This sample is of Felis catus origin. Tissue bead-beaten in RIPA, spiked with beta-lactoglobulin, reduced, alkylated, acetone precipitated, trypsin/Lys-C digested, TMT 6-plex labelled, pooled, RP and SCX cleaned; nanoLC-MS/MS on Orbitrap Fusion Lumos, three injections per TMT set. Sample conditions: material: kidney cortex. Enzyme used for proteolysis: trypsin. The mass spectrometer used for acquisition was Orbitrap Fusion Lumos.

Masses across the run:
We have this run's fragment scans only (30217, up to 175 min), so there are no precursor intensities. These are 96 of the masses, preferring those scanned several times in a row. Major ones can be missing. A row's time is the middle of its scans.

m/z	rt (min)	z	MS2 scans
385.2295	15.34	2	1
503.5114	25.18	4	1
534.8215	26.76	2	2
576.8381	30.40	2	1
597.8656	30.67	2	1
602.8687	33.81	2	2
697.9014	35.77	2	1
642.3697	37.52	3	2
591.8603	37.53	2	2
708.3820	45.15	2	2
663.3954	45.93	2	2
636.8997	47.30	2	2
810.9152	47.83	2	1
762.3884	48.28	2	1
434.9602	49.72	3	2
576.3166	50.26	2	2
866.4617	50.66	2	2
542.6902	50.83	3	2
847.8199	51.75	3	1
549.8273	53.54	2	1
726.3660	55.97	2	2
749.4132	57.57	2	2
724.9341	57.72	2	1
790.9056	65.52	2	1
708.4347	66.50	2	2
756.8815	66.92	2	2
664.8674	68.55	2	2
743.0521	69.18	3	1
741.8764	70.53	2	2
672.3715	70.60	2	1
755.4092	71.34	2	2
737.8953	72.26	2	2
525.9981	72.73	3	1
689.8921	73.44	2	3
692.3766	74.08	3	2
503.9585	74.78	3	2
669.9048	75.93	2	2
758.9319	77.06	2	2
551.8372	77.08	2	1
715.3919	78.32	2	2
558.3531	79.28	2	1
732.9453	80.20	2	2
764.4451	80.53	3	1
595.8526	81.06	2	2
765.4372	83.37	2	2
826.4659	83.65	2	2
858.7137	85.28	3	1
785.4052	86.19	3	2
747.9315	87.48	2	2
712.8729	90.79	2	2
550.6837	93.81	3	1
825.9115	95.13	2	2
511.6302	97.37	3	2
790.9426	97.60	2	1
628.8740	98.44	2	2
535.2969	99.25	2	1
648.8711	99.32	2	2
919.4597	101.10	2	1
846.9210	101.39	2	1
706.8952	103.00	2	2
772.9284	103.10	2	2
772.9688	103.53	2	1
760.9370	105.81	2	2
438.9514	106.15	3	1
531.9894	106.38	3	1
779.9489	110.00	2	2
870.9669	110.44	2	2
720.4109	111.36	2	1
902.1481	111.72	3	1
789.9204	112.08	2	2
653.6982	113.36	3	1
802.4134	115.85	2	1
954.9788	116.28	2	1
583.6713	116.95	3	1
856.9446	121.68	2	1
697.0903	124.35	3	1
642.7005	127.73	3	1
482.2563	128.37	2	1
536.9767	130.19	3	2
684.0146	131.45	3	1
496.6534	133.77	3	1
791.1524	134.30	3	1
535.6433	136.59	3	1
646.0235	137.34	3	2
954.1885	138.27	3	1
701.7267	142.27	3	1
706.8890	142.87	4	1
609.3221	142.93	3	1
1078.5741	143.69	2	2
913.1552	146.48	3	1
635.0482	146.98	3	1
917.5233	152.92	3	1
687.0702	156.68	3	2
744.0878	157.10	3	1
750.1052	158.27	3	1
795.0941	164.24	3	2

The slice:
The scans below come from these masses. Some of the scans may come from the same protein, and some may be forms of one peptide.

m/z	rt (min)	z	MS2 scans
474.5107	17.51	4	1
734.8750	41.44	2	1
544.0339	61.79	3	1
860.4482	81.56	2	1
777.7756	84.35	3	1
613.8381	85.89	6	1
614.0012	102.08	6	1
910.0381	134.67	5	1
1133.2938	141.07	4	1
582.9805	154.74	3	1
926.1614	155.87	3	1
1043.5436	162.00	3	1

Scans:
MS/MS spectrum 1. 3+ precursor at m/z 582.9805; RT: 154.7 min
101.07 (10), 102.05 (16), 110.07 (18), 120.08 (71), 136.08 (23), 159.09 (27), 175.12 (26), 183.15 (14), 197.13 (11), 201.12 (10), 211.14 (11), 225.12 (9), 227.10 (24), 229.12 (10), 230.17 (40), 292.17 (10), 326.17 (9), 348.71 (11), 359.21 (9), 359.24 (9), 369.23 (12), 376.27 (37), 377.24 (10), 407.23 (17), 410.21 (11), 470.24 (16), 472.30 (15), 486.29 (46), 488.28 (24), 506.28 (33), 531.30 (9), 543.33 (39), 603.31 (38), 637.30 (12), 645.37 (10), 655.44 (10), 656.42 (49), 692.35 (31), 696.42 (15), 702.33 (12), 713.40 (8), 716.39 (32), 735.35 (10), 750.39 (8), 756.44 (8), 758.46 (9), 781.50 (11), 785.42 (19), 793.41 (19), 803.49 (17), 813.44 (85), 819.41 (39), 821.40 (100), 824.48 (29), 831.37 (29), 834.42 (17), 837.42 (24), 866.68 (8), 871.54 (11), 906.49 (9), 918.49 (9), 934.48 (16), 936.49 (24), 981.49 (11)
Call: [TMT6plex]-FEWELPLDEALR
Reliability: very high, 99%
Protein: Extended synaptotagmin 1 (ESYT1, A0ABI7ZPZ3)
Peaks accounted for:
y1: 175.12
y3: 359.24
y4: 488.28
y5: 603.31
y6: 716.39
y7: 813.44
y7++: 407.23
b1: 377.24
b2: 506.28
b3: 692.35
b4: 821.40
b5: 934.48
a4: 793.41
a5: 906.49
PLD internal: 326.17
E immonium: 102.05
F immonium: 120.08
W immonium: 159.09
tag ion: 230.17

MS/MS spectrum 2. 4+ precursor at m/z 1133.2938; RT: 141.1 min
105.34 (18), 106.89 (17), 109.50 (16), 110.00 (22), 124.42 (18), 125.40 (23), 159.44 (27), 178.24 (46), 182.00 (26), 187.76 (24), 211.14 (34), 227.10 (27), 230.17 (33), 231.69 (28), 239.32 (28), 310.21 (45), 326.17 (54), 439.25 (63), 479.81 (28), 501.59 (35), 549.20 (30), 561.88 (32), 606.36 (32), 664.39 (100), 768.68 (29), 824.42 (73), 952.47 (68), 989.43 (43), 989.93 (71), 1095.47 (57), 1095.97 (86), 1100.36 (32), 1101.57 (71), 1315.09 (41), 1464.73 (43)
Call: [TMT6plex]-YASIC[Carbamidomethyl]QQN[Deamidated]GLVPIVEPEVLPDGDHDMEHC[Carbamidomethyl]QYVTEK[TMT6plex]
Reliability: low, 55%
Protein: Fructose-bisphosphate aldolase (ALDOB, A0ABI7WN22), if the peptide is right
Peaks accounted for:
y3: 606.36
y14++: 989.43
y16++: 1095.47
b4: 664.39
b5: 824.42
b6: 952.47
b11: 1464.73
LVP internal: 310.21
VEP internal: 326.17
PIVE internal: 439.25
tag ion: 230.17
y14++ isotope: 989.93
y16++ isotope: 1095.97

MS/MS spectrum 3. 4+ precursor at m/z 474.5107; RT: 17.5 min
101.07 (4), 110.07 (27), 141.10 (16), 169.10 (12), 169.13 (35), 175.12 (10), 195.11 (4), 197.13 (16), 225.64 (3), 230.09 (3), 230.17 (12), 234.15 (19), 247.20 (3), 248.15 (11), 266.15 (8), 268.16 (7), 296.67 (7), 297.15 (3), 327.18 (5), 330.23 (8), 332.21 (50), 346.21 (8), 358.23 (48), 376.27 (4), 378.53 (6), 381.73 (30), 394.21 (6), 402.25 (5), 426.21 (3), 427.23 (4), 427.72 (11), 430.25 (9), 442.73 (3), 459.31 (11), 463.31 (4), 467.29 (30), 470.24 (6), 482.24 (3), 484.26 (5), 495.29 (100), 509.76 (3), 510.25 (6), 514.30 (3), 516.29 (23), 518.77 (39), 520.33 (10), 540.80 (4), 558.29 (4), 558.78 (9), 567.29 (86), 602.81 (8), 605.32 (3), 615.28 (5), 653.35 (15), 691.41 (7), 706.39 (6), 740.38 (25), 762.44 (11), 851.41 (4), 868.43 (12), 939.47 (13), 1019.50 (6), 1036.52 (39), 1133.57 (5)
Call: [TMT6plex]-QHPVAPPAQSHNQVR
Reliability: very high, 99%
Protein: Zyxin (ZYX, A0ABI7YCF8)
Peaks accounted for:
y1: 175.12
y3: 402.25
y4: 516.29
y5: 653.35
y5++: 327.18
y6: 740.38
y7: 868.43
y8: 939.47
y8++: 470.24
y9: 1036.52
y9++: 518.77
y10: 1133.57
y10++: 567.29
y10+++: 378.53
y11++: 602.81
b1: 358.23
b2: 495.29
b2++: 248.15
b3++: 296.67
b4: 691.41
b4++: 346.21
b5: 762.44
b5++: 381.73
b6++: 430.25
b8++: 514.30
y7-NH3: 851.41
y7-NH3++: 426.21
y9-NH3: 1019.50
y9-H2O++: 509.76
y9-NH3++: 510.25
y10-H2O++: 558.29
y10-NH3++: 558.78
a1: 330.23
a2: 467.29
AP-CO internal: 141.10
AP internal: 169.10
PV-CO internal: 169.13
PP internal: 195.11
PV internal: 197.13
APP internal: 266.15
PVA internal: 268.16
PAQ internal: 297.15
PPAQ internal: 394.21
Q immonium: 101.07
H immonium: 110.07
tag ion: 230.17

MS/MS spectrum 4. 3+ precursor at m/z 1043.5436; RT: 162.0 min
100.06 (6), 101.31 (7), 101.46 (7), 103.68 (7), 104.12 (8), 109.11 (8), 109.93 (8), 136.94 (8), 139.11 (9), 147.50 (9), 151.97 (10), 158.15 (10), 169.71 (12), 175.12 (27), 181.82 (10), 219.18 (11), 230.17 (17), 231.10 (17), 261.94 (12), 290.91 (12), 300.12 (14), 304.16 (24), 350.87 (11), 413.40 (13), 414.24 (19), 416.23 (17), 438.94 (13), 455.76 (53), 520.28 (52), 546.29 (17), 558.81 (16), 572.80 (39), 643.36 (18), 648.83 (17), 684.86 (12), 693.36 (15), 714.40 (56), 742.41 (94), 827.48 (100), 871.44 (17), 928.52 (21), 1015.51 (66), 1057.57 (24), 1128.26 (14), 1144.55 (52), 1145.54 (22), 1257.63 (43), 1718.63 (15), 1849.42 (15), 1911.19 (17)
Call: [TMT6plex]-ADLNAITESSTALQNLIEGSEPVLEER
Reliability: very high, 99%
Protein: Utrophin (UTRN, A0ABI7X2K6)
Peaks accounted for:
y1: 175.12
y2: 304.16
y4: 546.29
y6: 742.41
y7: 871.44
y9: 1015.51
y10: 1144.55
y11: 1257.63
b2: 416.23
b4: 643.36
b5: 714.40
b6: 827.48
b7: 928.52
b8: 1057.57
TE internal: 231.10
tag ion: 230.17

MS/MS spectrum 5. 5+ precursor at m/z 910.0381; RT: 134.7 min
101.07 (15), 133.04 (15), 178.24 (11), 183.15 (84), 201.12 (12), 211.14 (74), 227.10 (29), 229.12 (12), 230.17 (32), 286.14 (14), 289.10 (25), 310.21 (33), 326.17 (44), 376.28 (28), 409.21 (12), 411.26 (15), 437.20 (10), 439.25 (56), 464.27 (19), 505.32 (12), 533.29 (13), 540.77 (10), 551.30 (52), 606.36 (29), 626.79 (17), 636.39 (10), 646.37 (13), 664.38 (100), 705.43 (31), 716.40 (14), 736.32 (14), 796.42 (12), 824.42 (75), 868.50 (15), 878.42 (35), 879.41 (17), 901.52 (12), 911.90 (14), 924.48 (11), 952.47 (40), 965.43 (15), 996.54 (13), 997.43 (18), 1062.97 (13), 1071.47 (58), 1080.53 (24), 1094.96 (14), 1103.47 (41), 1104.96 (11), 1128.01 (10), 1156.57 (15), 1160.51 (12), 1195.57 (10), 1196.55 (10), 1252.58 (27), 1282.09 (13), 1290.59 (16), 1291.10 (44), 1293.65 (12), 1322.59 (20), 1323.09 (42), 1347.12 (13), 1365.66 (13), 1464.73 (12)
Call: [TMT6plex]-YASIC[Carbamidomethyl]QQN[Deamidated]GLVPIVEPEVLPDGDHDM[Oxidation]EHC[Carbamidomethyl]QYVTEK[TMT6plex]
Reliability: very high, 98%
Protein: Fructose-bisphosphate aldolase (ALDOB, A0ABI7WN22)
Peaks accounted for:
y1: 376.28
y2: 505.32
y3: 606.36
y4: 705.43
y5: 868.50
y8: 1293.65
y14++: 997.43
y16++: 1103.47
y20++: 1322.59
b2: 464.27
b3: 551.30
b4: 664.38
b5: 824.42
b6: 952.47
b7: 1080.53
b8: 1195.57
b9: 1252.58
b10: 1365.66
b11: 1464.73
y14-CH4SO++: 965.43
y16-CH4SO++: 1071.47
y16-NH3++: 1094.96
y20-CH4SO++: 1290.59
b3-H2O: 533.29
b4-H2O: 646.37
a4: 636.39
a5: 796.42
a6: 924.48
PI-CO internal: 183.15
SI internal: 201.12
PI internal: 211.14
EP internal: 227.10
VE internal: 229.12
N[Deamidated]GL internal: 286.14
C[Carbamidomethyl]Q internal: 289.10
LVP internal: 310.21
VEP internal: 326.17
PIVE internal: 439.25
Q immonium: 101.07
C(cam) immonium: 133.04
tag ion: 230.17
y20-CH4SO++ isotope: 1291.10
y20++ isotope: 1323.09

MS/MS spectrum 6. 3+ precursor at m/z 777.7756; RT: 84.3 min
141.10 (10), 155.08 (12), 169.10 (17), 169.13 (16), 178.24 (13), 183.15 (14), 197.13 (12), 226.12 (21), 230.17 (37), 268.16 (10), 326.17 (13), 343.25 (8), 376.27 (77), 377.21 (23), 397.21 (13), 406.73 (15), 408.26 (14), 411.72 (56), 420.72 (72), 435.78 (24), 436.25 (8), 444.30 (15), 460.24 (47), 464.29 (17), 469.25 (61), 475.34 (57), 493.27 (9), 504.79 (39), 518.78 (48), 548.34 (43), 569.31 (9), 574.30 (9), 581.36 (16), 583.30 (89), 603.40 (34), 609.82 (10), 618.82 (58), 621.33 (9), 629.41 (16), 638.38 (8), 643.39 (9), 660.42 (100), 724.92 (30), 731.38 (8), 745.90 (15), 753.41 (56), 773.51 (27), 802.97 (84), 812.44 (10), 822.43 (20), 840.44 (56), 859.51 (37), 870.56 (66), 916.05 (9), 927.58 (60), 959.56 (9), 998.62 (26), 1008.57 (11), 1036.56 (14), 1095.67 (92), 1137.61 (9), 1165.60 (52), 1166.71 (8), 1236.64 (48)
Call: [TMT6plex]-LTHGDSPVEAPAGPLGQVK[TMT6plex]
Reliability: very high, 99%
Protein: Extended synaptotagmin 1 (ESYT1, A0ABI7ZPZ3)
Peaks accounted for:
y1: 376.27
y2: 475.34
y3: 603.40
y4: 660.42
y5: 773.51
y6: 870.56
y6++: 435.78
y7: 927.58
y7++: 464.29
y8: 998.62
y9: 1095.67
y9++: 548.34
y10: 1166.71
b1: 343.25
b2: 444.30
b3: 581.36
b4: 638.38
b5: 753.41
b5++: 377.21
b6: 840.44
b6++: 420.72
b7++: 469.25
b8: 1036.56
b8++: 518.78
b9: 1165.60
b9++: 583.30
b10: 1236.64
b10++: 618.82
b13++: 731.38
y4-NH3: 643.39
b6-H2O: 822.43
b6-H2O++: 411.72
b7-H2O++: 460.24
b9-H2O++: 574.30
b10-H2O++: 609.82
a6: 812.44
a8: 1008.57
a9: 1137.61
AP-CO internal: 141.10
GP internal: 155.08
AP internal: 169.10
PV-CO internal: 169.13
PV internal: 197.13
PAG internal: 226.12
GPL internal: 268.16
PVE internal: 326.17
PVEA internal: 397.21
PAGPL internal: 436.25
PAGPLG internal: 493.27
tag ion: 230.17

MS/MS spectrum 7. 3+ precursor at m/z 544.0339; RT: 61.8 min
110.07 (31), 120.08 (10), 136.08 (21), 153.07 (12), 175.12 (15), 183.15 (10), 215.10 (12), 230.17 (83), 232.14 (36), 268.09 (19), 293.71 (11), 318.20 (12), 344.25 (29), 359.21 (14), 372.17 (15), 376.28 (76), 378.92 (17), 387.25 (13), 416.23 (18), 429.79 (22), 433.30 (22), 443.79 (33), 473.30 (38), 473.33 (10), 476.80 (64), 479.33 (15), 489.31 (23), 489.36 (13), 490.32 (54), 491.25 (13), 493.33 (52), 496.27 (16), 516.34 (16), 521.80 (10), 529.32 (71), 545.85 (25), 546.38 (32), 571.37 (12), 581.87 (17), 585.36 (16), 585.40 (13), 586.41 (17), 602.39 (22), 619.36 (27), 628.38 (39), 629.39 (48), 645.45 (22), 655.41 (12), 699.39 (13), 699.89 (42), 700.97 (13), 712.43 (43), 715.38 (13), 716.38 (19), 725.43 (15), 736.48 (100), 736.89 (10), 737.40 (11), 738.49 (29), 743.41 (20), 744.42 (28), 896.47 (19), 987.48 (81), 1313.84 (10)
Call: [TMT6plex]-EK[TMT6plex]GIVVGIK[TMT6plex]
Reliability: very high, 99%
Protein: Fructose-bisphosphate aldolase (ALDOB, A0ABI7WN22)
Peaks accounted for:
y1: 376.28
y2: 489.36
y3: 546.38
y4: 645.45
b1: 359.21
b3++: 387.25
b4++: 443.79
b5++: 493.33
b7++: 571.37
tag ion: 230.17

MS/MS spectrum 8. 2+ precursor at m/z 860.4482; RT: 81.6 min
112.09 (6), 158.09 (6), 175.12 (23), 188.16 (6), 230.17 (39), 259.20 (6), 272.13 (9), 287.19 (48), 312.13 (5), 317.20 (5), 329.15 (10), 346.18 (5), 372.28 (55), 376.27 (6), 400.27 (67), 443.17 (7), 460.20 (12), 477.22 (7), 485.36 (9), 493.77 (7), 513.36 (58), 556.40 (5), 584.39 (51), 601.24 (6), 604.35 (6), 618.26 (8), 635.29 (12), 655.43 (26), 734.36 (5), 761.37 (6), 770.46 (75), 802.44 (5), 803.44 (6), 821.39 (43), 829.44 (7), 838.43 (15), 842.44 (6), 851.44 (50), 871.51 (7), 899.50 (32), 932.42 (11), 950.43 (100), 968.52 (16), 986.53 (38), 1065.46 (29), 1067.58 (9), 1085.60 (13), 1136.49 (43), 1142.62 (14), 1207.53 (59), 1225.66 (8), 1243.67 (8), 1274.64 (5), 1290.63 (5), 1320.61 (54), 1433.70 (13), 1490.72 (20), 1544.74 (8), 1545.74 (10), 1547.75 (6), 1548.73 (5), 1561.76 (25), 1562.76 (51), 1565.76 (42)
Call: [TMT6plex]-GILAADESVGTMGNR
Reliability: very high, 99%
Protein: Fructose-bisphosphate aldolase (ALDOB, A0ABI7WN22)
Peaks accounted for:
y1: 175.12
y3: 346.18
y4: 477.22
y6: 635.29
y7: 734.36
y8: 821.39
y9: 950.43
y10: 1065.46
y11: 1136.49
y12: 1207.53
y13: 1320.61
y14: 1433.70
b1: 287.19
b2: 400.27
b3: 513.36
b4: 584.39
b5: 655.43
b6: 770.46
b7: 899.50
b8: 986.53
b9: 1085.60
b10: 1142.62
b11: 1243.67
y1-NH3: 158.09
y2-NH3: 272.13
y3-NH3: 329.15
y4-NH3: 460.20
y6-NH3: 618.26
y9-H2O: 932.42
b8-H2O: 968.52
b9-H2O: 1067.58
b11-H2O: 1225.66
a1: 259.20
a2: 372.28
a3: 485.36
a4: 556.40
precursor-H2O++: 851.44
R-NH3 immonium: 112.09
tag ion: 230.17

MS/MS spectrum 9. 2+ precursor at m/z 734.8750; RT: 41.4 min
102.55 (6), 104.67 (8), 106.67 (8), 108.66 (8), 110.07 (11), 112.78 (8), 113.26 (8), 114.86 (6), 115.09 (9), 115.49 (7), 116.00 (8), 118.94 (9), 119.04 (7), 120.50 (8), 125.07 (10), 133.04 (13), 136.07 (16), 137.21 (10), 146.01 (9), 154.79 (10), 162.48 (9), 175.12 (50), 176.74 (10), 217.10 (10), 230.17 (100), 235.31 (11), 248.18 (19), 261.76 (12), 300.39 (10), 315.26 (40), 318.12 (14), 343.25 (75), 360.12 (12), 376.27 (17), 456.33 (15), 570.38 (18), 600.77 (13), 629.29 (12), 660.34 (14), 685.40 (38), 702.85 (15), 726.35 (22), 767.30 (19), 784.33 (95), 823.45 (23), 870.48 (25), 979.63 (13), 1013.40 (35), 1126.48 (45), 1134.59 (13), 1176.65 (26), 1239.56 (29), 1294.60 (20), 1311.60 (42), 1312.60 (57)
Call: [TMT6plex]-IINDNATYC[Carbamidomethyl]R
Reliability: very high, 99%
Protein: Nucleolar protein 56 (NOP56, A0ABI7Z0S6)
Peaks accounted for:
y1: 175.12
y6: 784.33
y8: 1013.40
y9: 1126.48
b1: 343.25
b2: 456.33
b3: 570.38
b4: 685.40
b6: 870.48
b8: 1134.59
y2-NH3: 318.12
y6-NH3: 767.30
a1: 315.26
precursor-NH3++: 726.35
C(cam) immonium: 133.04
Y immonium: 136.07
tag ion: 230.17

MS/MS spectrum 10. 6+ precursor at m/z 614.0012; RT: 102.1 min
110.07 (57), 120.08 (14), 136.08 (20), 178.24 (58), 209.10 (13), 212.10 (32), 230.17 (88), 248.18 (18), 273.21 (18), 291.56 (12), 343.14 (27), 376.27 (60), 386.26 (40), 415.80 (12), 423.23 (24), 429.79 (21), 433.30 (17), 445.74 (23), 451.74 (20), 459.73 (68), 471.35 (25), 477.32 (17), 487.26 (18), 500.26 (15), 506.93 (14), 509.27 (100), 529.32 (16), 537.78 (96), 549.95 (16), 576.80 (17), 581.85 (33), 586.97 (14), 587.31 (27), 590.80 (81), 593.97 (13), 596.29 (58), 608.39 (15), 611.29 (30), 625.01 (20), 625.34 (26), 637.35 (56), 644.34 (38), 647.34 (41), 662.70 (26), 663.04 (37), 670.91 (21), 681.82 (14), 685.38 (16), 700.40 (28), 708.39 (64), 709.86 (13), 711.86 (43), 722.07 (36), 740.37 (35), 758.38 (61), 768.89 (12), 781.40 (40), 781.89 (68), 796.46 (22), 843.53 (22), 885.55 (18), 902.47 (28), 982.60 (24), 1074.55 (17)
Call: [TMT6plex]-ALN[Deamidated]DHHVYLEGTLLK[TMT6plex]PNMVTAGHAC[Carbamidomethyl]TK[TMT6plex]
Reliability: high, 95%
Protein: Fructose-bisphosphate aldolase (ALDOB, A0ABI7WN22)
Peaks accounted for:
y1: 376.27
y2: 477.32
y3: 637.35
y4: 708.39
y5++: 423.23
y6: 902.47
y6++: 451.74
y7++: 487.26
y8: 1074.55
y8++: 537.78
y9++: 587.31
y11++: 709.86
y12++: 758.38
y13+++: 625.01
y14+++: 662.70
y15+++: 700.40
b3: 529.32
b4: 644.34
b5: 781.40
b6++: 459.73
b7++: 509.27
b8++: 590.80
b9++: 647.34
b10++: 711.86
b11++: 740.37
b15+++: 722.07
b7-H2O++: 500.26
b12-H2O++: 781.89
a1: 273.21
HA internal: 209.10
PN internal: 212.10
PNM internal: 343.14
LK[TMT6plex] internal: 471.35
H immonium: 110.07
Y immonium: 136.08
tag ion: 230.17
y13+++ isotope: 625.34
y14+++ isotope: 663.04

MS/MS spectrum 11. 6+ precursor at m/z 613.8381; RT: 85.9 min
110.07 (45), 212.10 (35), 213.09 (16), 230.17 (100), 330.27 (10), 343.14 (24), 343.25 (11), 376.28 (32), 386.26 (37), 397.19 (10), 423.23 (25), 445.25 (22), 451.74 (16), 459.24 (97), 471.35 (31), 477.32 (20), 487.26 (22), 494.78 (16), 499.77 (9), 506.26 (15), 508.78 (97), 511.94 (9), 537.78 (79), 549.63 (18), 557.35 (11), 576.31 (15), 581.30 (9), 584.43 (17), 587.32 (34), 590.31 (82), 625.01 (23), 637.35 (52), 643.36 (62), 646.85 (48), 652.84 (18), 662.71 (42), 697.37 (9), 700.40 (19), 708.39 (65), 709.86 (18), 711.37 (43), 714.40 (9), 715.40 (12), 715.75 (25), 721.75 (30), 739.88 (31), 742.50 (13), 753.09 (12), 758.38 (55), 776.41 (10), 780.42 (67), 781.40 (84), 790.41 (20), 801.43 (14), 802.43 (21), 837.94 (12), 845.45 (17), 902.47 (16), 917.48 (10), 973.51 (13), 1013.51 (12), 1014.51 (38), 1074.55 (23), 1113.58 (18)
Compared with scan 10, the neutral mass is about 0.98 Da lighter. Recurring here: that scan's y8, y8++, y9++, y11++, y12++, y13+++, y14+++ and y15+++. Moved by the same mass, divided by the ion's charge: scan 10's b4 to 643.36, b5 to 780.42, b6++ to 459.24, b7++ to 508.78, b8++ to 590.31.
Call: [TMT6plex]-ALNDHHVYLEGTLLK[TMT6plex]PNMVTAGHAC[Carbamidomethyl]TK[TMT6plex]
Reliability: very high, 99%
Protein: Fructose-bisphosphate aldolase (ALDOB, A0ABI7WN22)
Peaks accounted for:
y1: 376.28
y2: 477.32
y3: 637.35
y4: 708.39
y5: 845.45
y5++: 423.23
y6: 902.47
y6++: 451.74
y7: 973.51
y7++: 487.26
y8: 1074.55
y8++: 537.78
y9++: 587.32
y10++: 652.84
y11++: 709.86
y12++: 758.38
y13+++: 625.01
y14+++: 662.71
y15+++: 700.40
y17+++: 753.09
b4: 643.36
b5: 780.42
b6: 917.48
b6++: 459.24
b7++: 508.78
b8++: 590.31
b9++: 646.85
b10++: 711.37
b11++: 739.88
b12++: 790.41
b15+++: 721.75
b7-H2O++: 499.77
b8-H2O++: 581.30
b12-H2O++: 781.40
b13-H2O++: 837.94
PN internal: 212.10
PNM internal: 343.14
LK[TMT6plex] internal: 471.35
LLK[TMT6plex] internal: 584.43
H immonium: 110.07
tag ion: 230.17

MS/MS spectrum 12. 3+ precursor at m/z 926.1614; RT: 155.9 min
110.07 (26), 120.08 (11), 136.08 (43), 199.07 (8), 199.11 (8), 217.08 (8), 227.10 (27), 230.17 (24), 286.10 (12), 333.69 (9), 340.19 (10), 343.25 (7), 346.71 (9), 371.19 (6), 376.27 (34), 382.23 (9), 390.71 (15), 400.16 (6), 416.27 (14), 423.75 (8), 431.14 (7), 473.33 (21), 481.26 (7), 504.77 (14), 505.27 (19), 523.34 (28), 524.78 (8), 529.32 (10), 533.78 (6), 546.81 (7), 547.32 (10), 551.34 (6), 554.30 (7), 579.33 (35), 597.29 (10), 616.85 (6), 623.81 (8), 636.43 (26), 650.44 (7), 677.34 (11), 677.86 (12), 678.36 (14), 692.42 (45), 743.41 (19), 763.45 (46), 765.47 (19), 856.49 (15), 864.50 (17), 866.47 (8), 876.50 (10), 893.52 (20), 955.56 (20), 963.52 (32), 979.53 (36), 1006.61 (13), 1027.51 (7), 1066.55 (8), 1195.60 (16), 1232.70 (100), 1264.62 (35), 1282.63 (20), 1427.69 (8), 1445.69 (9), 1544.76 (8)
Call: [TMT6plex]-SVYIATDSESYVPEIQELFK[TMT6plex]
Reliability: very high, 99%
Protein: GDP-fucose protein O-fucosyltransferase 1 (POFUT1, A0ABI7ZKI8)
Peaks accounted for:
y1: 376.27
y2: 523.34
y3: 636.43
y4: 765.47
y5: 893.52
y6: 1006.61
y8: 1232.70
y8++: 616.85
b2: 416.27
b3: 579.33
b4: 692.42
b5: 763.45
b6: 864.50
b7: 979.53
b8: 1066.55
b9: 1195.60
b10: 1282.63
b11: 1445.69
b12: 1544.76
y5-NH3: 876.50
b10-H2O: 1264.62
b11-H2O: 1427.69
a3: 551.34
TD-H2O internal: 199.07
PE-CO internal: 199.11
TD internal: 217.08
PE internal: 227.10
PEI internal: 340.19
EIQ internal: 371.19
PEIQE internal: 597.29
F immonium: 120.08
Y immonium: 136.08
tag ion: 230.17

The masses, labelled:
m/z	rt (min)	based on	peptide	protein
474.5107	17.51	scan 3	[TMT6plex]-QHPVAPPAQSHNQVR	ZYX
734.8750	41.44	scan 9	[TMT6plex]-IINDNATYC[Carbamidomethyl]R	NOP56
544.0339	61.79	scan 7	[TMT6plex]-EK[TMT6plex]GIVVGIK[TMT6plex]	ALDOB
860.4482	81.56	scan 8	[TMT6plex]-GILAADESVGTMGNR	ALDOB
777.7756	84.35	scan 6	[TMT6plex]-LTHGDSPVEAPAGPLGQVK[TMT6plex]	ESYT1
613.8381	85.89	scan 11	[TMT6plex]-ALNDHHVYLEGTLLK[TMT6plex]PNMVTAGHAC[Carbamidomethyl]TK[TMT6plex]	ALDOB
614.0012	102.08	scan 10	[TMT6plex]-ALN[Deamidated]DHHVYLEGTLLK[TMT6plex]PNMVTAGHAC[Carbamidomethyl]TK[TMT6plex]	ALDOB
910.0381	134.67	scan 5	[TMT6plex]-YASIC[Carbamidomethyl]QQN[Deamidated]GLVPIVEPEVLPDGDHDM[Oxidation]EHC[Carbamidomethyl]QYVTEK[TMT6plex]	ALDOB
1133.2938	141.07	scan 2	[TMT6plex]-YASIC[Carbamidomethyl]QQN[Deamidated]GLVPIVEPEVLPDGDHDMEHC[Carbamidomethyl]QYVTEK[TMT6plex] (uncertain)	ALDOB, if the peptide is right
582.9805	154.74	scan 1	[TMT6plex]-FEWELPLDEALR	ESYT1
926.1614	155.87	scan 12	[TMT6plex]-SVYIATDSESYVPEIQELFK[TMT6plex]	POFUT1
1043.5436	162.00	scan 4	[TMT6plex]-ADLNAITESSTALQNLIEGSEPVLEER	UTRN

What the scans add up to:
- Scans 1 and 6: 2 peptides of Extended synaptotagmin 1 (ESYT1, A0ABI7ZPZ3). These scans cover residues 958-976 and 1041-1052 of its 1100 residues.
- Scans 5, 7, 8, 10 and 11: 4 peptides of Fructose-bisphosphate aldolase (ALDOB, A0ABI7WN22). These scans cover residues 57-71, 128-136, 202-236 and 244-270 of its 392 residues. Scan 2 may belong here too.